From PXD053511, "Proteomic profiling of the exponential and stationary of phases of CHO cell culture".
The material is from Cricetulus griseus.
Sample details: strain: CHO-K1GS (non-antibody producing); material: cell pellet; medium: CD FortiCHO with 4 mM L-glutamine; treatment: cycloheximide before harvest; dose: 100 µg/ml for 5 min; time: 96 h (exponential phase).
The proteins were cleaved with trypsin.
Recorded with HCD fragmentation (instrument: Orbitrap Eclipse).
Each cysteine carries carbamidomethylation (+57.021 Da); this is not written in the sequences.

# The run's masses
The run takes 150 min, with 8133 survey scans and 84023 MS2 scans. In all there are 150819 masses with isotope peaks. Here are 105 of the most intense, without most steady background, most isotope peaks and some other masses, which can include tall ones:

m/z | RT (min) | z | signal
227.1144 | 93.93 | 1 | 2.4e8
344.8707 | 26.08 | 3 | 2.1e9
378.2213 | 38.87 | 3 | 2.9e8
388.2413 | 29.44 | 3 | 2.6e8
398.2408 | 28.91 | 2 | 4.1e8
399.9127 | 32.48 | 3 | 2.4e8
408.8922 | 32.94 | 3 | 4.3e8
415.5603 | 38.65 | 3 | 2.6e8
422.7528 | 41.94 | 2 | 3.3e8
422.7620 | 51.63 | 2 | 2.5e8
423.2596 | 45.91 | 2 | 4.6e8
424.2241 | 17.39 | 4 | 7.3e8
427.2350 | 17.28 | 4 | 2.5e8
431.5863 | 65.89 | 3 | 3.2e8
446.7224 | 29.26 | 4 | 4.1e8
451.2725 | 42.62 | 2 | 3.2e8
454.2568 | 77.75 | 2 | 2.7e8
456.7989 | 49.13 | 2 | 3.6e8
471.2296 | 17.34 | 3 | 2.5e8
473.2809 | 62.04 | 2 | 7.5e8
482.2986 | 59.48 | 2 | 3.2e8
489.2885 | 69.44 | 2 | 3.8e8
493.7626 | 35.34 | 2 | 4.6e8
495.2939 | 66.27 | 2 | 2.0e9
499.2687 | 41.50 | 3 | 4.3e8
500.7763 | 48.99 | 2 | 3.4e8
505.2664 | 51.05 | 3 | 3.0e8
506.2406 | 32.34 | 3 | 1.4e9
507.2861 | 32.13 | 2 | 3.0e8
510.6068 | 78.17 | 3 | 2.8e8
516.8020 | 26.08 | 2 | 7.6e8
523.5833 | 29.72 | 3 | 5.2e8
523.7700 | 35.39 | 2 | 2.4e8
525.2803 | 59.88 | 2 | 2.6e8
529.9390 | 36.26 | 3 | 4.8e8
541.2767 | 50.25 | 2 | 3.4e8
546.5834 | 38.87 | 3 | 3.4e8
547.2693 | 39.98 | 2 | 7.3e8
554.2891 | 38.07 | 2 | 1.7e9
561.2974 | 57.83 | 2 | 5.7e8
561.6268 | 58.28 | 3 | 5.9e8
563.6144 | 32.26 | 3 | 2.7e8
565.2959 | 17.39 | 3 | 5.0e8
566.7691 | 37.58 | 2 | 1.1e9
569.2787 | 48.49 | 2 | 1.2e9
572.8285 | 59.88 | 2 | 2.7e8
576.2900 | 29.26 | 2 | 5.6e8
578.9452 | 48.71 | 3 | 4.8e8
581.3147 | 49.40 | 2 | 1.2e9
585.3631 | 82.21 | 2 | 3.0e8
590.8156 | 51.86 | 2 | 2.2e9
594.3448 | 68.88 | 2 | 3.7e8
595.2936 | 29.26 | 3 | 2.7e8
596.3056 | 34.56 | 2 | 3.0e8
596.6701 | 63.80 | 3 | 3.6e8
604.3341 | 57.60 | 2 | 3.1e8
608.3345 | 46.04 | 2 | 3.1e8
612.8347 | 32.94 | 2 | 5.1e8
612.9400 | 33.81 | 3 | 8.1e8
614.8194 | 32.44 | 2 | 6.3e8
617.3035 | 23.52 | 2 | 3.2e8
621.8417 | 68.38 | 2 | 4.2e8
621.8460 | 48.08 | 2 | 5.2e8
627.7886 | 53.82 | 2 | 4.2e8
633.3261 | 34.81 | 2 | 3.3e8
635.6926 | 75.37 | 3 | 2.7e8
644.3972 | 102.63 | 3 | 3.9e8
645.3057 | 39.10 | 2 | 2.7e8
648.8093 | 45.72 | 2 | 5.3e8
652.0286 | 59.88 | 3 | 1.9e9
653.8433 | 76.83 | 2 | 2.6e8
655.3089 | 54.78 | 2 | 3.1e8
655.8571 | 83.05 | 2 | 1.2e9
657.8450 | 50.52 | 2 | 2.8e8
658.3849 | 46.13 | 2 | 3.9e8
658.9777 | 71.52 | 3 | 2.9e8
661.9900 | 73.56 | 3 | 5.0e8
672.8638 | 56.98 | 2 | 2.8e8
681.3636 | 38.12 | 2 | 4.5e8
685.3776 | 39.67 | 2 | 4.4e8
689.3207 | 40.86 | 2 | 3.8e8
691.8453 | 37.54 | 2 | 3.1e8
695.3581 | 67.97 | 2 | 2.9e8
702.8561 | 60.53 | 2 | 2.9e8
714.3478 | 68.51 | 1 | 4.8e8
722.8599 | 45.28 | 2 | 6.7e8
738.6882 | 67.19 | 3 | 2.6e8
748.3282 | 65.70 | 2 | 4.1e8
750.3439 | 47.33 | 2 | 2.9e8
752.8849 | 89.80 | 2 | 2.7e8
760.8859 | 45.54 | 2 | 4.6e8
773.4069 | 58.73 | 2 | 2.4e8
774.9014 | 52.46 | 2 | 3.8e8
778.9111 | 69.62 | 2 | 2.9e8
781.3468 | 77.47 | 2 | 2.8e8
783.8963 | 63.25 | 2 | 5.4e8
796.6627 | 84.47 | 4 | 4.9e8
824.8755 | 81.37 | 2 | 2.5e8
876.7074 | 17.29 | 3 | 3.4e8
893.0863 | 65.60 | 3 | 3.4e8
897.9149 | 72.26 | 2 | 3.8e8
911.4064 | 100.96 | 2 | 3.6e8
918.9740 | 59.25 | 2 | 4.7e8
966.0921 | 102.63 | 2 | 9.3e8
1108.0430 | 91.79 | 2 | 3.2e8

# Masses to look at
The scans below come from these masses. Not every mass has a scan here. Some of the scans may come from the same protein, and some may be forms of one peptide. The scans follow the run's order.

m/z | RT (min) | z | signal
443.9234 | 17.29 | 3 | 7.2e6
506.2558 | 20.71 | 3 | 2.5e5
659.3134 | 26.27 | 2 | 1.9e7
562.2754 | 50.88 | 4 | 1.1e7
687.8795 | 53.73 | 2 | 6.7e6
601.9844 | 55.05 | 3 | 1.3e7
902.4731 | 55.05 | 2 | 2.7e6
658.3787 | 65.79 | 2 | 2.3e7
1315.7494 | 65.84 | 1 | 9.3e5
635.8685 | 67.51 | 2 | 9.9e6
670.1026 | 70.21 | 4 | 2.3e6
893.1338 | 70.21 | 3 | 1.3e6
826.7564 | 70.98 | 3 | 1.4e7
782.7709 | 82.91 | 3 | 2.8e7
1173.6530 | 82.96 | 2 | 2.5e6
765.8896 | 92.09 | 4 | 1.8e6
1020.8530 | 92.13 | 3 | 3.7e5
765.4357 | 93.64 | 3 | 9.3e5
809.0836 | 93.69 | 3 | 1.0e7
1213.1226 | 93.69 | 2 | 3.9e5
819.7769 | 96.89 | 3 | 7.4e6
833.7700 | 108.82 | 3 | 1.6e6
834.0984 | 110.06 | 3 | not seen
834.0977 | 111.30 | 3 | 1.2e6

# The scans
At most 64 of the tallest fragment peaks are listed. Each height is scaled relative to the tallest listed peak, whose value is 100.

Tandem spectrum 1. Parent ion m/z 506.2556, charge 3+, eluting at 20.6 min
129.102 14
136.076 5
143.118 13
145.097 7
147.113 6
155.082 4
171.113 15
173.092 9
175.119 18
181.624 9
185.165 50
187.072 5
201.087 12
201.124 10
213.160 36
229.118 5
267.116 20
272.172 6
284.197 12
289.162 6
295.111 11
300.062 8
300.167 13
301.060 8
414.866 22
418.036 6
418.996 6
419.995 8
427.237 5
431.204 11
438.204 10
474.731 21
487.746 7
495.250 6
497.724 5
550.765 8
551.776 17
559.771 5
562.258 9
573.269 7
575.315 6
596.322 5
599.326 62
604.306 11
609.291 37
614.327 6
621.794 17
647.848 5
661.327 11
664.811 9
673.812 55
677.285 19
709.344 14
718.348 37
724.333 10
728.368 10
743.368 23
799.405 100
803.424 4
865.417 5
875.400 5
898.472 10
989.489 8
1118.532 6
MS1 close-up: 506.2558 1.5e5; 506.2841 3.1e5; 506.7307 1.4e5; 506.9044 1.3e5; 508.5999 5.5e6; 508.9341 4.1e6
Match: VAEVEGEEVDNKAK - 90%
Source protein: Mitochondrial proton/calcium exchanger protein (Letm1, A0A9J7EYX3)
Ions assigned: 147.113 is y1, 575.315 is y5, 803.424 is y7, 989.489 is y9, 495.250 is y9++, 1118.532 is y10, 559.771 is y10++, 709.344 is y13++, 171.113 is b2, 129.102 is y1-H2O, 201.124 is y2-NH3, 550.765 is y10-H2O++, 143.118 is a2
Looks chimeric with: IVAEPQAQR (2+, m/z 506.28): 175.119 is y1, 213.160 is b2, 284.197 is b3, 599.326 is y5, 728.368 is y6, 799.405 is y7, 898.472 is y8

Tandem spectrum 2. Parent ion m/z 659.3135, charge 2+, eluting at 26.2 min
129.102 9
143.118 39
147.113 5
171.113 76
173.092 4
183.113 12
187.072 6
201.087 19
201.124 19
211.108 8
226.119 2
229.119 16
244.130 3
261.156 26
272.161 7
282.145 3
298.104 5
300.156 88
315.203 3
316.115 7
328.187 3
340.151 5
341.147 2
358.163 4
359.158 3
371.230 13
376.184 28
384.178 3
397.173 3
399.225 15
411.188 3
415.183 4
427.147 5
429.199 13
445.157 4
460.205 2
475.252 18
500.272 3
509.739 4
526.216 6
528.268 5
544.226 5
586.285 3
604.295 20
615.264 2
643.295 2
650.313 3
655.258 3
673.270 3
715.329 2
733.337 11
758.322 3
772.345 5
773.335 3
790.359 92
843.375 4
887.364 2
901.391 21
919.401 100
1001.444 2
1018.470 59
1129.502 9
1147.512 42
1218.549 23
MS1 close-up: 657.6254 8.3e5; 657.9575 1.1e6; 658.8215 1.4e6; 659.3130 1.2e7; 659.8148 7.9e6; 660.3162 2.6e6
Compared with scan 1, the neutral mass is about 199.13 Da lighter. Recurring here: that scan's b2 and y1. Moved by the same mass, divided by the ion's charge: scan 1's y5 to 376.184 (y3 here), y7 to 604.295 (y5 here), y9 to 790.359 (y7 here), y10 to 919.401 (y8 here), y10++ to 460.205 (y8++ here).
Match: VAEVEGEEVDNK - 99%
Source protein: Mitochondrial proton/calcium exchanger protein (Letm1, A0A9J7EYX3)
Ions assigned: 147.113 is y1, 261.156 is y2, 376.184 is y3, 475.252 is y4, 604.295 is y5, 733.337 is y6, 790.359 is y7, 919.401 is y8, 460.205 is y8++, 1018.470 is y9, 509.739 is y9++, 1147.512 is y10, 1218.549 is y11, 171.113 is b2, 300.156 is b3, 399.225 is b4, 528.268 is b5, 843.375 is b8, 129.102 is y1-H2O, 244.130 is y2-NH3, 359.158 is y3-NH3, 586.285 is y5-H2O, 715.329 is y6-H2O, 772.345 is y7-H2O, 773.335 is y7-NH3, 901.391 is y8-H2O, 1001.444 is y9-NH3, 1129.502 is y10-H2O, 282.145 is b3-H2O, 143.118 is a2, 272.161 is a3, 371.230 is a4, 500.272 is a5, 650.313 is prec-H2O++, 173.092 is int. AE-CO, 187.072 is int. EG, 201.087 is int. AE, 201.124 is int. EV-CO, 211.108 is int. EV-H2O, 229.119 is int. EV, 298.104 is int. EGE-H2O, 316.115 is int. EGE, 340.151 is int. EVE-H2O, 358.163 is int. EVE, 415.183 is int. EVEG, 429.199 is int. AEVE, 445.157 is int. EGEE

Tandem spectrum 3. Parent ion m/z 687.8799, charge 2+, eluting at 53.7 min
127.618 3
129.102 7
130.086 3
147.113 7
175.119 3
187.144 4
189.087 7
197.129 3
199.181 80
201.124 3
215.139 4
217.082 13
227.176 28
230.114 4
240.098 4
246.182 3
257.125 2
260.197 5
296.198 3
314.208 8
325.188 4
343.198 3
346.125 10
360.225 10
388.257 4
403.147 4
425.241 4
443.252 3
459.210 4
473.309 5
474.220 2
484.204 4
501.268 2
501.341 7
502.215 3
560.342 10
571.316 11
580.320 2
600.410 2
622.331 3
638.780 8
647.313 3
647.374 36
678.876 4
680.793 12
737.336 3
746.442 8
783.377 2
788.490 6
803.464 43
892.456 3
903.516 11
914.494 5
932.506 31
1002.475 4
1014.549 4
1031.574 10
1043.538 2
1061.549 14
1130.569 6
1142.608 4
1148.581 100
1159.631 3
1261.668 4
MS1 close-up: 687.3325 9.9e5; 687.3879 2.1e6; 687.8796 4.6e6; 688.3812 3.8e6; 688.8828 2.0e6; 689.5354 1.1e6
Match: LISEEGVSSLNVK - 99%
Source protein: Mitochondrial proton/calcium exchanger protein (Letm1, A0A9J7EYX3)
Ions assigned: 147.113 is y1, 246.182 is y2, 360.225 is y3, 473.309 is y4, 560.342 is y5, 647.374 is y6, 746.442 is y7, 803.464 is y8, 932.506 is y9, 1061.549 is y10, 1148.581 is y11, 1261.668 is y12, 227.176 is b2, 314.208 is b3, 443.252 is b4, 129.102 is y1-H2O, 130.086 is y1-NH3, 343.198 is y3-NH3, 914.494 is y9-H2O, 1043.538 is y10-H2O, 1130.569 is y11-H2O, 622.331 is y12-H2O++, 296.198 is b3-H2O, 425.241 is b4-H2O, 199.181 is a2, 678.876 is prec-H2O++, 189.087 is int. SE-CO, 201.124 is int. IS, 217.082 is int. SE, 346.125 is int. SEE, 403.147 is int. SEEG, 459.210 is int. ISEE

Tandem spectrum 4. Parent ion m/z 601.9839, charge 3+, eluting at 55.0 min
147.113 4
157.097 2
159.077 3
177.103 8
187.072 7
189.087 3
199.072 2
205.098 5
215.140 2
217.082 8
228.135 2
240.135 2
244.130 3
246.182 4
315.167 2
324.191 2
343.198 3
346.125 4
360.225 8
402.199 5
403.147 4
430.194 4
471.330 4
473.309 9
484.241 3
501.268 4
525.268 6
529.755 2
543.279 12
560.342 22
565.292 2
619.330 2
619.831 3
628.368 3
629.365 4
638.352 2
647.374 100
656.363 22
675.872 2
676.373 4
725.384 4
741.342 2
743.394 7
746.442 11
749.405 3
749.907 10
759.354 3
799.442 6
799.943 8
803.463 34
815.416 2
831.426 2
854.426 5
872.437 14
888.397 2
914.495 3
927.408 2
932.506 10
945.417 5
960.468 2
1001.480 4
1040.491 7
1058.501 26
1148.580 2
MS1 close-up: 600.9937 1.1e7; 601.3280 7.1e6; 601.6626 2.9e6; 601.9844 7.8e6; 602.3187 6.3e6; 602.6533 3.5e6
Relative to scan 3, the neutral mass is about 429.18 Da heavier. The peaks in common include scan 3's y3, y4, y5, y6, y7, y8, y9 and y11. Shifted by that mass: that scan's b2 to 656.363 (b6 here), b3 to 743.394 (b7 here), b4 to 872.437 (b8 here).
Match: ADDKLISEEGVSSLNVK - 99%
Source protein: Mitochondrial proton/calcium exchanger protein (Letm1, A0A9J7EYX3)
Ions assigned: 147.113 is y1, 246.182 is y2, 360.225 is y3, 473.309 is y4, 560.342 is y5, 647.374 is y6, 324.191 is y6++, 746.442 is y7, 803.463 is y8, 932.506 is y9, 1148.580 is y11, 187.072 is b2, 430.194 is b4, 543.279 is b5, 656.363 is b6, 743.394 is b7, 872.437 is b8, 1001.480 is b9, 1058.501 is b10, 529.755 is b10++, 343.198 is y3-NH3, 629.365 is y6-H2O, 914.495 is y9-H2O, 525.268 is b5-H2O, 638.352 is b6-H2O, 725.384 is b7-H2O, 854.426 is b8-H2O, 1040.491 is b10-H2O, 159.077 is a2, 402.199 is a4, 628.368 is a6, 157.097 is int. GV, 189.087 is int. SE-CO, 199.072 is int. SE-H2O, 217.082 is int. SE, 228.135 is int. LN, 244.130 is int. DK, 315.167 is int. SLN, 346.125 is int. SEE, 403.147 is int. SEEG

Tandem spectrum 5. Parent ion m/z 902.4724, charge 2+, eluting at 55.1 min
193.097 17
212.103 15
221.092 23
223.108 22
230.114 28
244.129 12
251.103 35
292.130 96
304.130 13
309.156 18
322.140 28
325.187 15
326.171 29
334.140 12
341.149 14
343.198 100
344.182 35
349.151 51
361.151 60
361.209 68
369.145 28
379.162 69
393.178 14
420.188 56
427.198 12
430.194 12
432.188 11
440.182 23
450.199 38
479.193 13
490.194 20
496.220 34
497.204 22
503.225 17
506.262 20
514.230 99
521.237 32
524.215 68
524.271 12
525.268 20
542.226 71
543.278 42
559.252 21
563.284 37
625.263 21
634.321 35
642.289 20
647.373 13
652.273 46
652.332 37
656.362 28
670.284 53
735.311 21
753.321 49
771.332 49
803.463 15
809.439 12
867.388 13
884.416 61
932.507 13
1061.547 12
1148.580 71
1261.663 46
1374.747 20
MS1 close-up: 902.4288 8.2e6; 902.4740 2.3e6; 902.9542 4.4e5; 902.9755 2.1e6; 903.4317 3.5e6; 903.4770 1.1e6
Same neutral mass as scan 4, in a different charge state and at about the same time. The peaks in common include that scan's b4, b5, b6, y6, y8, y9 and y11.
Match: ADDKLISEEGVSSLNVK - 99%
Source protein: Mitochondrial proton/calcium exchanger protein (Letm1, A0A9J7EYX3)
Ions assigned: 647.373 is y6, 803.463 is y8, 932.507 is y9, 1061.547 is y10, 1148.580 is y11, 1261.663 is y12, 1374.747 is y13, 809.439 is y15++, 430.194 is b4, 543.278 is b5, 656.362 is b6, 343.198 is y3-NH3, 525.268 is b5-H2O, 521.237 is b10-NH3++, 244.129 is int. GVS

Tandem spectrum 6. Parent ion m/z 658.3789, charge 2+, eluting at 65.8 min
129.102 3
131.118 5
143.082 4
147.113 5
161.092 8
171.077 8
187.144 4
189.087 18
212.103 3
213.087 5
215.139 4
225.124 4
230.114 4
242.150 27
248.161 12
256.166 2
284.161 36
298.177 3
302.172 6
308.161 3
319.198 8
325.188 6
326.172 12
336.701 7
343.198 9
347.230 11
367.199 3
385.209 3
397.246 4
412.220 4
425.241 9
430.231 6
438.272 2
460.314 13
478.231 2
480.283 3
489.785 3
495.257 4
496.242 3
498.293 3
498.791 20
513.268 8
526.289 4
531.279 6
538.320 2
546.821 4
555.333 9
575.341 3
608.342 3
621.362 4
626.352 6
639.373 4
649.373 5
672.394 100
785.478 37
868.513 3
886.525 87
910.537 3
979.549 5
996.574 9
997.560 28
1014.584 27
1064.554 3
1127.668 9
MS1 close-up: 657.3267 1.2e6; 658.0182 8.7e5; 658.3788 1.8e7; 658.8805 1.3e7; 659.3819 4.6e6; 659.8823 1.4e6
Match: STLQTLPDIVTK - 99%
Source protein: Mitochondrial proton/calcium exchanger protein (Letm1, A0A9J7EYX3)
Ions assigned: 147.113 is y1, 248.161 is y2, 347.230 is y3, 460.314 is y4, 575.341 is y5, 672.394 is y6, 336.701 is y6++, 785.478 is y7, 886.525 is y8, 1014.584 is y9, 1127.668 is y10, 189.087 is b2, 302.172 is b3, 430.231 is b4, 531.279 is b5, 129.102 is y1-H2O, 868.513 is y8-H2O, 996.574 is y9-H2O, 997.560 is y9-NH3, 498.791 is y9-H2O++, 555.333 is y10-H2O++, 171.077 is b2-H2O, 284.161 is b3-H2O, 412.220 is b4-H2O, 513.268 is b5-H2O, 626.352 is b6-H2O, 161.092 is a2, 649.373 is prec-H2O++, 187.144 is int. TL-CO, 212.103 is int. QT-H2O, 213.087 is int. PD, 215.139 is int. TL, 230.114 is int. QT, 242.150 is int. LQ, 325.188 is int. TLQ-H2O, 326.172 is int. LPD, 343.198 is int. TLQ, 425.241 is int. PDIV, 526.289 is int. PDIVT

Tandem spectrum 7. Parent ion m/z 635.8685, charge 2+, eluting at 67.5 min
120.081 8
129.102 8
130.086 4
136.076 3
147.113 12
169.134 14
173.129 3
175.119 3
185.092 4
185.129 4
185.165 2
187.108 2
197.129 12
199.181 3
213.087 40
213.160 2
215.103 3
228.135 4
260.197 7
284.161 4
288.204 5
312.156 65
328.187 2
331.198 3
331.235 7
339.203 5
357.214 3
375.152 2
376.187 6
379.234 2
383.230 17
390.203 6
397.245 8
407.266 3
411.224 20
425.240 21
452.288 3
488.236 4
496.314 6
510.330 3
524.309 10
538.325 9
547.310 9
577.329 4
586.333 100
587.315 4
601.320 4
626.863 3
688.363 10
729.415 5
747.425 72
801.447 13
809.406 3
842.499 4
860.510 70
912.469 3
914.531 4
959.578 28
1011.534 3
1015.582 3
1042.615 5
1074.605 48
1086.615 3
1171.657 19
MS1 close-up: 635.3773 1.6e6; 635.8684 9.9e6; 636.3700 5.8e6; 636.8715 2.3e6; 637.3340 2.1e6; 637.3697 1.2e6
Match: VPDVILSSEALK - 99%
Source protein: Mitochondrial proton/calcium exchanger protein (Letm1, A0A9J7EYX3)
Ions assigned: 147.113 is y1, 260.197 is y2, 331.235 is y3, 547.310 is y5, 747.425 is y7, 860.510 is y8, 959.578 is y9, 1074.605 is y10, 1171.657 is y11, 586.333 is y11++, 197.129 is b2, 312.156 is b3, 411.224 is b4, 524.309 is b5, 1011.534 is b10, 129.102 is y1-H2O, 130.086 is y1-NH3, 729.415 is y7-H2O, 842.499 is y8-H2O, 577.329 is y11-H2O++, 169.134 is a2, 284.161 is a3, 383.230 is a4, 496.314 is a5, 626.863 is prec-H2O++, 185.092 is int. PD-CO, 185.129 is int. AL, 185.165 is int. VI-CO, 187.108 is int. DV-CO, 213.087 is int. PD, 213.160 is int. VI, 215.103 is int. DV, 328.187 is int. DVI, 375.152 is int. SSEA, 425.240 is int. PDVI, 538.325 is int. PDVIL

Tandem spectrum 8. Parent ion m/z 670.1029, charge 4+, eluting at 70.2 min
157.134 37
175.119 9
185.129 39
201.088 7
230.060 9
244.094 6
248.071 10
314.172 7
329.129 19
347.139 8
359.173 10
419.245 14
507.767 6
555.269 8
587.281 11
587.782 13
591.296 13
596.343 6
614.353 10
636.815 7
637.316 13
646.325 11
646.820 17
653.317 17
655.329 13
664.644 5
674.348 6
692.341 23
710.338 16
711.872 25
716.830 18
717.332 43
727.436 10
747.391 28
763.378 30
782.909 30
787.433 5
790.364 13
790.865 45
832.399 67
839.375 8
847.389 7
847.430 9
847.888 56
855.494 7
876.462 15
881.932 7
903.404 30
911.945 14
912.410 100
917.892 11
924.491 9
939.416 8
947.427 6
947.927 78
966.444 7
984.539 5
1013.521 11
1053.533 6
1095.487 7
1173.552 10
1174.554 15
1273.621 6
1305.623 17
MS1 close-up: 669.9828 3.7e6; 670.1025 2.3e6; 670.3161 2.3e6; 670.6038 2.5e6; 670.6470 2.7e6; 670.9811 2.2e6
Match: AKLEATLQEEAAIQQEHLEELQR - 98%
Source protein: Mitochondrial proton/calcium exchanger protein (Letm1, A0A9J7EYX3)
Ions assigned: 175.119 is y1, 674.348 is y5, 787.433 is y6, 924.491 is y7, 1053.533 is y8, 591.296 is y9++, 655.329 is y10++, 711.872 is y11++, 747.391 is y12++, 782.909 is y13++, 847.430 is y14++, 911.945 is y15++, 614.353 is b6, 727.436 is b7, 855.494 is b8, 984.539 is b9, 646.325 is y10-H2O++, 646.820 is y10-NH3++, 596.343 is b6-H2O, 419.245 is b8-H2O++
Looks chimeric with: LAENFCVCHLATGDMLR (3+, m/z 669.65): 185.129 is b2, 314.172 is b3, 692.341 is y6, 763.378 is y7, 876.462 is y8, 1013.521 is y9, 1173.552 is y10

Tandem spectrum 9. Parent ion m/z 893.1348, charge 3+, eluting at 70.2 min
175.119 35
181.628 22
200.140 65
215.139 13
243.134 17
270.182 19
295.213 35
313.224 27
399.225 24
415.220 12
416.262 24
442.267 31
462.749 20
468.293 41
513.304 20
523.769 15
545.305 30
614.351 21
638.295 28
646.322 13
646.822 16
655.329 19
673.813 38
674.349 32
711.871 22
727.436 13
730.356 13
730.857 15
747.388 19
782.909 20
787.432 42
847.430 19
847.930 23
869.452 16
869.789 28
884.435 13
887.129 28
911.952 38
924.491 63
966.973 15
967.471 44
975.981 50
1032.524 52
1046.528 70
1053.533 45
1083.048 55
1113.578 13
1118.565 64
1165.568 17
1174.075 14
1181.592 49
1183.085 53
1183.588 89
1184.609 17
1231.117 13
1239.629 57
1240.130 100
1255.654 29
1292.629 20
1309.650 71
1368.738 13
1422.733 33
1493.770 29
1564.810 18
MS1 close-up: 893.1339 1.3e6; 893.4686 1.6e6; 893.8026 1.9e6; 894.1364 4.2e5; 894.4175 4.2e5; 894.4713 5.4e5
Same neutral mass as scan 8, in a different charge state and at about the same time. Recurring here: scan 8's y7, y8, y10++, y11++, y12++, y13++, y14++ and y15++.
Match: AKLEATLQEEAAIQQEHLEELQR - 99%
Source protein: Mitochondrial proton/calcium exchanger protein (Letm1, A0A9J7EYX3)
Ions assigned: 175.119 is y1, 416.262 is y3, 545.305 is y4, 674.349 is y5, 787.432 is y6, 924.491 is y7, 462.749 is y7++, 1053.533 is y8, 1181.592 is y9, 1309.650 is y10, 655.329 is y10++, 1422.733 is y11, 711.871 is y11++, 1493.770 is y12, 747.388 is y12++, 1564.810 is y13, 782.909 is y13++, 847.430 is y14++, 911.952 is y15++, 975.981 is y16++, 1032.524 is y17++, 1083.048 is y18++, 1118.565 is y19++, 1183.085 is y20++, 1239.629 is y21++, 869.452 is y22+++, 200.140 is b2, 313.224 is b3, 442.267 is b4, 513.304 is b5, 614.351 is b6, 727.436 is b7, 1113.578 is b10, 1184.609 is b11, 1255.654 is b12, 1368.738 is b13, 1292.629 is y10-NH3, 646.322 is y10-H2O++, 646.822 is y10-NH3++, 966.973 is y16-H2O++, 967.471 is y16-NH3++, 1174.075 is y20-H2O++, 1231.117 is y21-NH3++, 295.213 is b3-H2O, 887.129 is prec-H2O+++, 215.139 is int. TL, 243.134 is int. LE, 415.220 is int. LEAT, 847.930 is y14++ 13C, 869.789 is y22+++ 13C, 1183.588 is y20++ 13C, 1240.130 is y21++ 13C

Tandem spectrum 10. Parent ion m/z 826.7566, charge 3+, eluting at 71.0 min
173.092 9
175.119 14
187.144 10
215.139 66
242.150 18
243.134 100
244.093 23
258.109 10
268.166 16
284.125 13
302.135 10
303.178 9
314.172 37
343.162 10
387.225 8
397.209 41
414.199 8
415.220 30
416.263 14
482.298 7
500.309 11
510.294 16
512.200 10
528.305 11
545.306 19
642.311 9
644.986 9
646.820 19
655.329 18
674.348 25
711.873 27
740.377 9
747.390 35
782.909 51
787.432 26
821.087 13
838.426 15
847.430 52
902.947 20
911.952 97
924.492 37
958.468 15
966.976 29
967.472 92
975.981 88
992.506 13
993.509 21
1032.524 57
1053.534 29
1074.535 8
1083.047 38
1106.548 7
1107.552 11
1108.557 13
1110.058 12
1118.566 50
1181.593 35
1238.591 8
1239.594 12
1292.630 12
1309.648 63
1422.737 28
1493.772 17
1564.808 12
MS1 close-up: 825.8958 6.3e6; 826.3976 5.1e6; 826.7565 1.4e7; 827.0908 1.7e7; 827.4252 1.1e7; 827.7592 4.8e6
Relative to scan 8, the neutral mass is about 199.13 Da lighter. Shared peaks include that scan's y7, y8, y10++, y11++, y12++, y13++, y14++ and y15++. Moved by the same mass: that scan's b6 to 415.220 (b4 here), b7 to 528.305 (b5 here).
Match: LEATLQEEAAIQQEHLEELQR - 99%
Source protein: Mitochondrial proton/calcium exchanger protein (Letm1, A0A9J7EYX3)
Ions assigned: 175.119 is y1, 303.178 is y2, 416.263 is y3, 545.306 is y4, 674.348 is y5, 787.432 is y6, 924.492 is y7, 1053.534 is y8, 1181.593 is y9, 1309.648 is y10, 655.329 is y10++, 1422.737 is y11, 711.873 is y11++, 1493.772 is y12, 747.390 is y12++, 1564.808 is y13, 782.909 is y13++, 847.430 is y14++, 911.952 is y15++, 975.981 is y16++, 1032.524 is y17++, 1083.047 is y18++, 1118.566 is y19++, 243.134 is b2, 314.172 is b3, 415.220 is b4, 528.305 is b5, 967.472 is b17++, 1292.630 is y10-NH3, 646.820 is y10-NH3++, 838.426 is y14-H2O++, 966.976 is y16-H2O++, 1074.535 is y18-NH3++, 1110.058 is y19-NH3++, 397.209 is b4-H2O, 510.294 is b5-H2O, 958.468 is b17-H2O++, 215.139 is a2, 387.225 is a4, 500.309 is a5, 821.087 is prec-NH3+++, 173.092 is int. AT, 242.150 is int. LQ, 258.109 is int. QE, 284.125 is int. EAT-H2O, 302.135 is int. EAT

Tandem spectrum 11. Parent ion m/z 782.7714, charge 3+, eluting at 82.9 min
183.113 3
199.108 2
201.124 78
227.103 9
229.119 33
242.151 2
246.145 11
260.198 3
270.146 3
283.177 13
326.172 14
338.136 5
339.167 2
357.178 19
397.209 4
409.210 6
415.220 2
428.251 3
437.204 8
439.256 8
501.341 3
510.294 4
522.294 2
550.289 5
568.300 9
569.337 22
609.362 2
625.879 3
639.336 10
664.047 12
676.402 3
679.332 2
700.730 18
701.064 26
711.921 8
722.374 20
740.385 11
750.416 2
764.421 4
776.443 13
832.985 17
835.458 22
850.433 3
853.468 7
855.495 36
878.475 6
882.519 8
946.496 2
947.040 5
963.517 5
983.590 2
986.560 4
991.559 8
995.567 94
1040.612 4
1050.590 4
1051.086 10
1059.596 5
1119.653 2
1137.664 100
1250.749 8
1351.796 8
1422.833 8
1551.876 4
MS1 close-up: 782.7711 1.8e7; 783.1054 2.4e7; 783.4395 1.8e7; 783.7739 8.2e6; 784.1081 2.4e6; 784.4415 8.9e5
Match: DIQPEVLEATIPGKPGAELQLK - 99%
Source protein: Mitochondrial proton/calcium exchanger protein (Letm1, A0A9J7EYX3)
Ions assigned: 260.198 is y2, 501.341 is y4, 855.495 is y8, 428.251 is y8++, 983.590 is y9, 1040.612 is y10, 1137.664 is y11, 569.337 is y11++, 1250.749 is y12, 625.879 is y12++, 1351.796 is y13, 676.402 is y13++, 1422.833 is y14, 711.921 is y14++, 1551.876 is y15, 776.443 is y15++, 832.985 is y16++, 882.519 is y17++, 947.040 is y18++, 995.567 is y19++, 664.047 is y19+++, 1059.596 is y20++, 229.119 is b2, 357.178 is b3, 1119.653 is y11-H2O, 986.560 is y19-H2O++, 1050.590 is y20-H2O++, 1051.086 is y20-NH3++, 339.167 is b3-H2O, 437.204 is b4-NH3, 201.124 is a2, 199.108 is int. PE-CO, 227.103 is int. PE, 242.151 is int. IQ, 283.177 is int. PGK, 326.172 is int. PEV, 415.220 is int. LEAT, 439.256 is int. PEVL, 568.300 is int. PEVLE, 639.336 is int. PEVLEA

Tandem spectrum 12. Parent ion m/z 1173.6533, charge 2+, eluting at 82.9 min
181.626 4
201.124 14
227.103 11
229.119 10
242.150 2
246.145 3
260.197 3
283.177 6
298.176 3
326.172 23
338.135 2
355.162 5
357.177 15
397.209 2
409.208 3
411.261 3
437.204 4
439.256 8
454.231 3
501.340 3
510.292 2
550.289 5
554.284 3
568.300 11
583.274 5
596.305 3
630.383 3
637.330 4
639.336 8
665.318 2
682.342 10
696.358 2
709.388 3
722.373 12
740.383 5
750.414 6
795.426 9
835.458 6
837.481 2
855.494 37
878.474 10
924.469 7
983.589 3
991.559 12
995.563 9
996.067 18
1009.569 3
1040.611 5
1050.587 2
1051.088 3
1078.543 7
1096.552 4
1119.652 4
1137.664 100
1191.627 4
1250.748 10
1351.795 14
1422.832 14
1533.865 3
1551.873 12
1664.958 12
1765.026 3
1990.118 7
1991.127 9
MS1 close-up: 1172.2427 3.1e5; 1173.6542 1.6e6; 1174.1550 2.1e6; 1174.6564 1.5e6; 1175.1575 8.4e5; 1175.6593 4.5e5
The same neutral mass as scan 11, at another charge and at about the same time. The peaks in common include that scan's y9, y10, y11, y12, y13, y14, y15 and y19++.
Match: DIQPEVLEATIPGKPGAELQLK - 99%
Source protein: Mitochondrial proton/calcium exchanger protein (Letm1, A0A9J7EYX3)
Ions assigned: 260.197 is y2, 501.340 is y4, 630.383 is y5, 855.494 is y8, 983.589 is y9, 1040.611 is y10, 1137.664 is y11, 1250.748 is y12, 1351.795 is y13, 1422.832 is y14, 1551.873 is y15, 1664.958 is y16, 1990.118 is y19, 995.563 is y19++, 229.119 is b2, 357.177 is b3, 454.231 is b4, 583.274 is b5, 682.342 is b6, 795.426 is b7, 924.469 is b8, 1096.552 is b10, 837.481 is y8-H2O, 1119.652 is y11-H2O, 1533.865 is y15-H2O, 1050.587 is y20-H2O++, 1051.088 is y20-NH3++, 437.204 is b4-NH3, 665.318 is b6-NH3, 1078.543 is b10-H2O, 1191.627 is b11-H2O, 201.124 is a2, 227.103 is int. PE, 242.150 is int. IQ, 283.177 is int. PGK, 326.172 is int. PEV, 355.162 is int. QPE, 439.256 is int. PEVL, 568.300 is int. PEVLE, 596.305 is int. PGAELQ, 639.336 is int. PEVLEA, 996.067 is y19++ 13C, 1991.127 is y19 13C

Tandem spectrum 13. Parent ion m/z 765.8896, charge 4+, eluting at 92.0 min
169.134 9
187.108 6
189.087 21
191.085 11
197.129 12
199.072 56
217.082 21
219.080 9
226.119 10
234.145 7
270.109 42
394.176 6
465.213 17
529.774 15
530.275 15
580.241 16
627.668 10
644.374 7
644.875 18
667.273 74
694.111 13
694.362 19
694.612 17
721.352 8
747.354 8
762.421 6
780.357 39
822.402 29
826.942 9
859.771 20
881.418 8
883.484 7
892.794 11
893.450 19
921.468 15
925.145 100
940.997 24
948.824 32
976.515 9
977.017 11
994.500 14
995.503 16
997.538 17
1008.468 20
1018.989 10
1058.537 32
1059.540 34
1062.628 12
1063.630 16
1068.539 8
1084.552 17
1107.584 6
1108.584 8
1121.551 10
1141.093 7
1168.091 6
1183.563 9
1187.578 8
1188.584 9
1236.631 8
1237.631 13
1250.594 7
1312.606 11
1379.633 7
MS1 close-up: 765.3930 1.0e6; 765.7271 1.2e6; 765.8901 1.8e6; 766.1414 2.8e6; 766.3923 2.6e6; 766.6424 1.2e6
Match: DTAPVLEGLKGEEITKEEIDILSDACSK - 99%
Source protein: Mitochondrial proton/calcium exchanger protein (Letm1, A0A9J7EYX3)
Ions assigned: 234.145 is y2, 394.176 is y3, 465.213 is y4, 580.241 is y5, 667.273 is y6, 780.357 is y7, 1008.468 is y9, 1121.551 is y10, 1250.594 is y11, 1379.633 is y12, 1018.989 is y18++, 1168.091 is y21++, 859.771 is y23+++, 892.794 is y24+++, 925.145 is y25+++, 694.111 is y25++++, 948.824 is y26+++, 217.082 is b2, 1084.552 is b20++, 1141.093 is b21++, 199.072 is b2-H2O, 270.109 is b3-H2O, 189.087 is a2, 169.134 is int. PV-CO, 197.129 is int. PV, 694.362 is y25++++ 13C, 694.612 is y25++++ 13C2
Looks chimeric with: SMEDFVTWVDSSK (2+, m/z 765.85): 219.080 is b2, 721.352 is y6, 822.402 is y7, 921.468 is y8, 1068.539 is y9, 1183.563 is y10, 1312.606 is y11

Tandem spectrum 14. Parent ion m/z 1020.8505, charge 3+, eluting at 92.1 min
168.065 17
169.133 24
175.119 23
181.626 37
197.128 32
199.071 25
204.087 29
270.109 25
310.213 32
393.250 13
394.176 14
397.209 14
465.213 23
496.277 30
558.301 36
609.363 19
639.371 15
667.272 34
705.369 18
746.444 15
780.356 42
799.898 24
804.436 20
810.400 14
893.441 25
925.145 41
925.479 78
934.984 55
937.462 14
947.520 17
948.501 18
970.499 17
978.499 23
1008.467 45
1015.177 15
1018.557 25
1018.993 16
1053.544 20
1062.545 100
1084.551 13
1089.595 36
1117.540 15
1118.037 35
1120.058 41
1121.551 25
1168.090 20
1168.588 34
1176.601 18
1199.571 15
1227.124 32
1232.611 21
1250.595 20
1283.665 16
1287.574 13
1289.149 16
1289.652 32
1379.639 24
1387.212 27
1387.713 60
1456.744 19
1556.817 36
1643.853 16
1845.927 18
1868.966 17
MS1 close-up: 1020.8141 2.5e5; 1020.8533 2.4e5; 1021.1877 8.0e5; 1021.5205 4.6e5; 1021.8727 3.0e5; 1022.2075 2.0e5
Same neutral mass as scan 13, at another charge and at about the same time. Recurring here: scan 13's y7, y9, y10, y11, y12, y18++, y21++ and y25+++.
Match: DTAPVLEGLKGEEITKEEIDILSDACSK - 99%
Source protein: Mitochondrial proton/calcium exchanger protein (Letm1, A0A9J7EYX3)
Ions assigned: 394.176 is y3, 465.213 is y4, 667.272 is y6, 780.356 is y7, 893.441 is y8, 1008.467 is y9, 1121.551 is y10, 1250.595 is y11, 1379.639 is y12, 1018.993 is y18++, 1168.090 is y21++, 1232.611 is y22++, 1289.149 is y23++, 1387.212 is y25++, 925.145 is y25+++, 970.499 is b18++, 1084.551 is b20++, 199.071 is b2-H2O, 270.109 is b3-H2O, 1289.652 is b24-H2O++, 1015.177 is prec-NH3+++, 310.213 is int. PVL, 925.479 is y25+++ 13C, 1168.588 is y21++ 13C, 1387.713 is y25++ 13C
Looks chimeric with: ADLPVITIDPASPQSPESVDLVNEELKGK (3+, m/z 1021.21): 397.209 is b4, 496.277 is b5, 609.363 is b6, 1556.817 is y14, 1643.853 is y15, 1868.966 is y17

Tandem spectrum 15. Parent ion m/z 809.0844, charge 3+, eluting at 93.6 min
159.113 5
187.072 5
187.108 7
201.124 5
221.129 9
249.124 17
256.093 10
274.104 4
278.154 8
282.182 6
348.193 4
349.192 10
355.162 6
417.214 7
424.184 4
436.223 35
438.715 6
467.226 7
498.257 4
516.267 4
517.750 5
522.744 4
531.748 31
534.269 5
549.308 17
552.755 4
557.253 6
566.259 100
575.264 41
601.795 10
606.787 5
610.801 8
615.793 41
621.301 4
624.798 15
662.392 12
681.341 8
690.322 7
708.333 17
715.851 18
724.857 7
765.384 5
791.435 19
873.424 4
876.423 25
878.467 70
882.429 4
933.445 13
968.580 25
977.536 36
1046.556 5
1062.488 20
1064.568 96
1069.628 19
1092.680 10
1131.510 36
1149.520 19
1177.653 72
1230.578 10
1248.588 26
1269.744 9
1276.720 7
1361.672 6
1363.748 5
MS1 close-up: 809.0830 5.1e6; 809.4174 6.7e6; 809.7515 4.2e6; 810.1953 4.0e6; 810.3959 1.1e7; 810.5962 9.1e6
Match: LGPHESSPAGESVISVSELISAMK - 99%
Source protein: Mitochondrial proton/calcium exchanger protein (Letm1, A0A9J7EYX3)
Ions assigned: 278.154 is y2, 349.192 is y3, 436.223 is y4, 549.308 is y5, 662.392 is y6, 791.435 is y7, 878.467 is y8, 977.536 is y9, 1064.568 is y10, 1177.653 is y11, 1276.720 is y12, 1363.748 is y13, 534.269 is b5, 621.301 is b6, 708.333 is b7, 876.423 is b9, 438.715 is b9++, 933.445 is b10, 467.226 is b10++, 1062.488 is b11, 531.748 is b11++, 1149.520 is b12, 575.264 is b12++, 1248.588 is b13, 624.798 is b13++, 1361.672 is b14, 681.341 is b14++, 724.857 is b15++, 882.429 is b18++, 1046.556 is y10-H2O, 690.322 is b7-H2O, 522.744 is b11-H2O++, 1131.510 is b12-H2O, 566.259 is b12-H2O++, 1230.578 is b13-H2O, 615.793 is b13-H2O++, 715.851 is b15-H2O++, 765.384 is b16-H2O++, 873.424 is b18-H2O++, 159.113 is int. SV-CO, 187.072 is int. GE, 187.108 is int. SV, 201.124 is int. IS, 256.093 is int. GES-H2O, 274.104 is int. GES, 355.162 is int. PAGE

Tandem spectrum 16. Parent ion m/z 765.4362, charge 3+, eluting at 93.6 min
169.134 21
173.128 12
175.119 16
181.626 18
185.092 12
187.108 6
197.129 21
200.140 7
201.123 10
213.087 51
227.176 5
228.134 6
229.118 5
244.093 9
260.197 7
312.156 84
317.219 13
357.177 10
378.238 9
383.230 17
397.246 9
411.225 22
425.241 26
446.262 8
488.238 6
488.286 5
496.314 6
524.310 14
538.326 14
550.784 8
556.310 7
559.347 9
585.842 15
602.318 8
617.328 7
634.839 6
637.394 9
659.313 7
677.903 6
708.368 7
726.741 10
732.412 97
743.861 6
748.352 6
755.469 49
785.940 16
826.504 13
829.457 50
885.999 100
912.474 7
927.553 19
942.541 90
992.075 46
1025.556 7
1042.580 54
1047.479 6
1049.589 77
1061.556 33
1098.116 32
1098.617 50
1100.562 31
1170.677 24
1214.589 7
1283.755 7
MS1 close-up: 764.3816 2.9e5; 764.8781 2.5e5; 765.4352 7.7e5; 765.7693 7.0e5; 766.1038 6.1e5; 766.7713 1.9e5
Against scan 7, the neutral mass is about 1023.56 Da heavier. Recurring here: that scan's b2, b3, b4, b5 and y2. Shifted by that mass, divided by the ion's charge: scan 7's y1 to 1170.677 (y11 here), y11++ to 1098.116 (y21++ here).
Match: VPDVILSSEALKDTAPVLEGLK - 99%
Source protein: Mitochondrial proton/calcium exchanger protein (Letm1, A0A9J7EYX3)
Ions assigned: 260.197 is y2, 317.219 is y3, 446.262 is y4, 559.347 is y5, 755.469 is y7, 378.238 is y7++, 826.504 is y8, 927.553 is y9, 1042.580 is y10, 1170.677 is y11, 585.842 is y11++, 1283.755 is y12, 677.903 is y13++, 785.940 is y15++, 829.457 is y16++, 885.999 is y17++, 942.541 is y18++, 992.075 is y19++, 1049.589 is y20++, 1098.116 is y21++, 732.412 is y21+++, 197.129 is b2, 312.156 is b3, 411.225 is b4, 524.310 is b5, 637.394 is b6, 1025.556 is y10-NH3, 169.134 is a2, 383.230 is a4, 496.314 is a5, 173.128 is int. LS-CO, 185.092 is int. PD-CO, 201.123 is int. LS, 213.087 is int. PD, 227.176 is int. IL, 425.241 is int. PDVI, 538.326 is int. PDVIL, 1098.617 is y21++ 13C

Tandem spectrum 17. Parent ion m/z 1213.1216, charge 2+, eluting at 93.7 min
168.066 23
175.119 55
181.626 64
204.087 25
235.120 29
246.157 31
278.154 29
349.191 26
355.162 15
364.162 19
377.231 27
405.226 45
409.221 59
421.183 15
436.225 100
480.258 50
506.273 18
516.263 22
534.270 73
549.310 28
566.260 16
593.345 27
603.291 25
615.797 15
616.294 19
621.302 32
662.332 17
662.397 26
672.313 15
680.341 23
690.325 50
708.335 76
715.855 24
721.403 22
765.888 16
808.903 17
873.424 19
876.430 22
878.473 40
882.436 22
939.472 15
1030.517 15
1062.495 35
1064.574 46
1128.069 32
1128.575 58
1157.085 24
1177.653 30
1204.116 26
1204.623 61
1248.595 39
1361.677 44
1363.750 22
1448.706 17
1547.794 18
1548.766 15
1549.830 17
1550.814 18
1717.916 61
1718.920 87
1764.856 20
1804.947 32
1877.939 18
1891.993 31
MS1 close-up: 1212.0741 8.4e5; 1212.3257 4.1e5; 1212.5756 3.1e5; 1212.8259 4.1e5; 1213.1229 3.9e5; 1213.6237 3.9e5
The same neutral mass as scan 15, in a different charge state and at about the same time. The peaks in common include scan 15's y3, y4, y5, y6, y8, y10, y11 and y13.
Match: LGPHESSPAGESVISVSELISAMK - 99%
Source protein: Mitochondrial proton/calcium exchanger protein (Letm1, A0A9J7EYX3)
Ions assigned: 278.154 is y2, 349.191 is y3, 436.225 is y4, 549.310 is y5, 662.397 is y6, 878.473 is y8, 1064.574 is y10, 1177.653 is y11, 1363.750 is y13, 1549.830 is y15, 1717.916 is y17, 1804.947 is y18, 1891.993 is y19, 1128.069 is y22++, 405.226 is b4, 534.270 is b5, 621.302 is b6, 708.335 is b7, 876.430 is b9, 1062.495 is b11, 1248.595 is b13, 1361.677 is b14, 1448.706 is b15, 1547.794 is b16, 882.436 is b18++, 516.263 is b5-H2O, 603.291 is b6-H2O, 690.325 is b7-H2O, 566.260 is b12-H2O++, 615.797 is b13-H2O++, 715.855 is b15-H2O++, 808.903 is b17-H2O++, 873.424 is b18-H2O++, 377.231 is a4, 506.273 is a5, 680.341 is a7, 1204.116 is prec-H2O++, 1204.623 is prec-NH3++, 235.120 is int. PH, 355.162 is int. PAGE, 364.162 is int. PHE, 421.183 is int. GPHE, 616.294 is b13-H2O++ 13C, 1128.575 is y22++ 13C, 1718.920 is y17 13C

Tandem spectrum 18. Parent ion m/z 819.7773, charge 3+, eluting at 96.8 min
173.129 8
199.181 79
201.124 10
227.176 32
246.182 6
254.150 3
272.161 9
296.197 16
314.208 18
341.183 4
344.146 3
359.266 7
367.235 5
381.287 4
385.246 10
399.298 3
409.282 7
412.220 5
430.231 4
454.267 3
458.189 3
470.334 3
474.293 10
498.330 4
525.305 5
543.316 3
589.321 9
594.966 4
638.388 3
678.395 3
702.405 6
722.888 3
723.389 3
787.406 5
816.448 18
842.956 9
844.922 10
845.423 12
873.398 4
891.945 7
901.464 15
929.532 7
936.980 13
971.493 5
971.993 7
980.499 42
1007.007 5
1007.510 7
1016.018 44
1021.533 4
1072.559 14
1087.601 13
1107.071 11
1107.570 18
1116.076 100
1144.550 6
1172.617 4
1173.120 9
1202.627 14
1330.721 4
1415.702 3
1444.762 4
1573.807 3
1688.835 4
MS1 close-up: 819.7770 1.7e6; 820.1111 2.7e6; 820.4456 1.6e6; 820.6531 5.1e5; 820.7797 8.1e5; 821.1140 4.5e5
Match: LISLASALDENKDGTINIDDLVK - 99%
Source protein: Mitochondrial proton/calcium exchanger protein (Letm1, A0A9J7EYX3)
Ions assigned: 246.182 is y2, 359.266 is y3, 474.293 is y4, 589.321 is y5, 702.405 is y6, 816.448 is y7, 929.532 is y8, 1087.601 is y10, 1202.627 is y11, 1330.721 is y12, 1444.762 is y13, 722.888 is y13++, 1573.807 is y14, 787.406 is y14++, 1688.835 is y15, 844.922 is y15++, 901.464 is y16++, 936.980 is y17++, 980.499 is y18++, 1016.018 is y19++, 1072.559 is y20++, 1116.076 is y21++, 1172.617 is y22++, 227.176 is b2, 314.208 is b3, 498.330 is b5, 971.493 is y18-H2O++, 971.993 is y18-NH3++, 1007.007 is y19-H2O++, 1007.510 is y19-NH3++, 1107.071 is y21-H2O++, 1107.570 is y21-NH3++, 296.197 is b3-H2O, 409.282 is b4-H2O, 638.388 is b7-H2O, 199.181 is a2, 470.334 is a5, 173.129 is int. IS-CO, 201.124 is int. IS, 254.150 is int. SLA-H2O, 272.161 is int. SLA, 344.146 is int. IDD, 385.246 is int. ISLA, 458.189 is int. NIDD, 723.389 is y13++ 13C, 845.423 is y15++ 13C, 1173.120 is y22++ 13C

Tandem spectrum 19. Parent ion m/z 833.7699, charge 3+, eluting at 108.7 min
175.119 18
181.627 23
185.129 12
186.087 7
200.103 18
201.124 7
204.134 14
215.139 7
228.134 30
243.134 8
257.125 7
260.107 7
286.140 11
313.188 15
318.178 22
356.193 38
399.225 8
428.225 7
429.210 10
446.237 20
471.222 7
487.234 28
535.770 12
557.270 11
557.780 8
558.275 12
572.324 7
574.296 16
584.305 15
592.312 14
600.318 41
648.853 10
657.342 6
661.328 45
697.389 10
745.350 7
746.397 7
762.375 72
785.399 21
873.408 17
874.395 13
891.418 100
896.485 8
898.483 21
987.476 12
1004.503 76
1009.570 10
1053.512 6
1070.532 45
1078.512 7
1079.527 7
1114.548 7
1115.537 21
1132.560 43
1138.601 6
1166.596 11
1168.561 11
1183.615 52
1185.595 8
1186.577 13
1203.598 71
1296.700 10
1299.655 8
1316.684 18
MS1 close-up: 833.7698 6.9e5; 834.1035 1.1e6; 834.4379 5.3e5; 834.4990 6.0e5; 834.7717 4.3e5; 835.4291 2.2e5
Match: VQQMIGQIDGLIAQLETSQQNGK - 99%
Source protein: Mitochondrial proton/calcium exchanger protein (Letm1, A0A9J7EYX3)
Ions assigned: 204.134 is y2, 318.178 is y3, 446.237 is y4, 574.296 is y5, 661.328 is y6, 762.375 is y7, 891.418 is y8, 1004.503 is y9, 1132.560 is y10, 1203.598 is y11, 1316.684 is y12, 228.134 is b2, 356.193 is b3, 487.234 is b4, 600.318 is b5, 657.342 is b6, 785.399 is b7, 898.483 is b8, 1070.532 is b10, 1183.615 is b11, 1296.700 is b12, 428.225 is y4-H2O, 429.210 is y4-NH3, 557.270 is y5-NH3, 745.350 is y7-NH3, 873.408 is y8-H2O, 874.395 is y8-NH3, 987.476 is y9-NH3, 1114.548 is y10-H2O, 1115.537 is y10-NH3, 557.780 is y10-H2O++, 558.275 is y10-NH3++, 1185.595 is y11-H2O, 1186.577 is y11-NH3, 1299.655 is y12-NH3, 1053.512 is b10-NH3, 1166.596 is b11-NH3, 572.324 is a5, 185.129 is int. IA, 186.087 is int. GQ, 200.103 is int. AQ, 215.139 is int. LE-CO, 243.134 is int. LE, 257.125 is int. QQ, 260.107 is int. QM, 286.140 is int. IDG, 313.188 is int. IAQ, 399.225 is int. IDGL

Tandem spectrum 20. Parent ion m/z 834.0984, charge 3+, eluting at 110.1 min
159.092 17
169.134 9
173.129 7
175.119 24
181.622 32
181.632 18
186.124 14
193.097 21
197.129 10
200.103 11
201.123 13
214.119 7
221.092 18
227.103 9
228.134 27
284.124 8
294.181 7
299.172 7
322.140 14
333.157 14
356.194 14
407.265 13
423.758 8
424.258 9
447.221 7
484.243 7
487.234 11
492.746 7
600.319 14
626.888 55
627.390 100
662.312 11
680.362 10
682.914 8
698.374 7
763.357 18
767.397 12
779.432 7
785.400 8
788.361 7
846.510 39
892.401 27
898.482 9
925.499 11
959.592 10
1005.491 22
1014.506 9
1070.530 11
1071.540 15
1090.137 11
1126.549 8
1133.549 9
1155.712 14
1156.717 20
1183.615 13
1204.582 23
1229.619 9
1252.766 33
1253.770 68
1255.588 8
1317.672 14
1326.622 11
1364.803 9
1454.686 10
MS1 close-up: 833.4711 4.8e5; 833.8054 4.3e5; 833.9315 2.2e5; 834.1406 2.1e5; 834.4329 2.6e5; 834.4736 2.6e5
Against scan 19, the neutral mass is about 0.99 Da heavier. Recurring here: that scan's b2, b3, b4, b5, b7, b8, b10 and b11. Moved by the same mass: that scan's y4 to 447.221, y6 to 662.312, y7 to 763.357, y8 to 892.401, y9 to 1005.491.
Match: VQQMIGQIDGLIAQLETSQQN[Deamidated]GK - 95%
Source protein: Mitochondrial proton/calcium exchanger protein (Letm1, A0A9J7EYX3)
Ions assigned: 447.221 is y4, 662.312 is y6, 763.357 is y7, 892.401 is y8, 1005.491 is y9, 1133.549 is y10, 1204.582 is y11, 1317.672 is y12, 228.134 is b2, 356.194 is b3, 487.234 is b4, 600.319 is b5, 785.400 is b7, 898.482 is b8, 1070.530 is b10, 1183.615 is b11, 186.124 is y2-H2O, 767.397 is b7-H2O, 299.172 is int. IGQ

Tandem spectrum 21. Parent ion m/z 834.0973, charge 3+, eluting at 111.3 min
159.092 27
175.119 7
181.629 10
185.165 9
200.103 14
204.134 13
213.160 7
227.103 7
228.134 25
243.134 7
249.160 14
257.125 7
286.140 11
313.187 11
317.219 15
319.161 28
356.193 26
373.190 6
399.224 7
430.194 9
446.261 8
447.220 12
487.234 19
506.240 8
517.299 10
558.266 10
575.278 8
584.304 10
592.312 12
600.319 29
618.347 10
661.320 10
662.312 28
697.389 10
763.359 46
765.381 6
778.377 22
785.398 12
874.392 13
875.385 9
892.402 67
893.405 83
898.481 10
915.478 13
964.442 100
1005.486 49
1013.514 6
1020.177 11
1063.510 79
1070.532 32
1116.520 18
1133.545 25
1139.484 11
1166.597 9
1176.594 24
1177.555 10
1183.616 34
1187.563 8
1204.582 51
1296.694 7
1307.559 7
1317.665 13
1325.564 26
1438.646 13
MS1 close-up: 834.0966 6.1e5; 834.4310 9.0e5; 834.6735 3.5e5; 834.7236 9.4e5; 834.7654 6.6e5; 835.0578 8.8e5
Same precursor as scan 20. The peaks in common include scan 20's y4, y6, y7, y8, y9, y10, y11 and y12.
Match: VQQMIGQIDGLIAQLETSQQN[Deamidated]GK - 99%
Source protein: Mitochondrial proton/calcium exchanger protein (Letm1, A0A9J7EYX3)
Ions assigned: 204.134 is y2, 319.161 is y3, 447.220 is y4, 575.278 is y5, 662.312 is y6, 763.359 is y7, 892.402 is y8, 1005.486 is y9, 1133.545 is y10, 1204.582 is y11, 1317.665 is y12, 228.134 is b2, 356.193 is b3, 487.234 is b4, 600.319 is b5, 785.398 is b7, 898.481 is b8, 1013.514 is b9, 1070.532 is b10, 1183.616 is b11, 1296.694 is b12, 430.194 is y4-NH3, 874.392 is y8-H2O, 1116.520 is y10-NH3, 558.266 is y10-H2O++, 1187.563 is y11-NH3, 1166.597 is b11-NH3, 200.103 is int. AQ, 243.134 is int. LE, 257.125 is int. QQ, 286.140 is int. IDG, 313.187 is int. IAQ, 373.190 is int. QMI, 399.224 is int. IDGL

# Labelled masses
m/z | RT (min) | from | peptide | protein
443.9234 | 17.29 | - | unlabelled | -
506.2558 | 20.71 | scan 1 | VAEVEGEEVDNKAK | Letm1
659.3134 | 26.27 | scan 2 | VAEVEGEEVDNK | Letm1
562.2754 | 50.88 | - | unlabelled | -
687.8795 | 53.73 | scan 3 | LISEEGVSSLNVK | Letm1
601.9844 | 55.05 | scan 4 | ADDKLISEEGVSSLNVK | Letm1
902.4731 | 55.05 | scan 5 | ADDKLISEEGVSSLNVK | Letm1
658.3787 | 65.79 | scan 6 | STLQTLPDIVTK | Letm1
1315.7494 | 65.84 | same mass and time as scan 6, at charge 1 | STLQTLPDIVTK | Letm1
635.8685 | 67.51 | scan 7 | VPDVILSSEALK | Letm1
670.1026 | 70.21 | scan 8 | AKLEATLQEEAAIQQEHLEELQR | Letm1
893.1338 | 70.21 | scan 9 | AKLEATLQEEAAIQQEHLEELQR | Letm1
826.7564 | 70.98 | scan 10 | LEATLQEEAAIQQEHLEELQR | Letm1
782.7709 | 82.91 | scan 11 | DIQPEVLEATIPGKPGAELQLK | Letm1
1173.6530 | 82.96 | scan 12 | DIQPEVLEATIPGKPGAELQLK | Letm1
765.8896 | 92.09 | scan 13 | DTAPVLEGLKGEEITKEEIDILSDACSK | Letm1
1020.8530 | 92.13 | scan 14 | DTAPVLEGLKGEEITKEEIDILSDACSK | Letm1
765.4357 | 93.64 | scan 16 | VPDVILSSEALKDTAPVLEGLK | Letm1
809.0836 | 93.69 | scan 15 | LGPHESSPAGESVISVSELISAMK | Letm1
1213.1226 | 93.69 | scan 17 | LGPHESSPAGESVISVSELISAMK | Letm1
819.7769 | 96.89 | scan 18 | LISLASALDENKDGTINIDDLVK | Letm1
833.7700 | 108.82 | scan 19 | VQQMIGQIDGLIAQLETSQQNGK | Letm1
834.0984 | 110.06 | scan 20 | VQQMIGQIDGLIAQLETSQQN[Deamidated]GK | Letm1
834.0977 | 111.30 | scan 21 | VQQMIGQIDGLIAQLETSQQN[Deamidated]GK | Letm1

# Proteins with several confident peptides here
- Scans 1, 2, 3, 4, 5, 6, 7, 8, 9, 10, 11, 12, 13, 14, 15, 16, 17, 18, 19, 20 and 21: 14 peptides of Mitochondrial proton/calcium exchanger protein (Letm1, A0A9J7EYX3). These scans cover residues 501-517, 579-590, 596-630, 637-698, 756-802 and 812-834 of its 883 residues.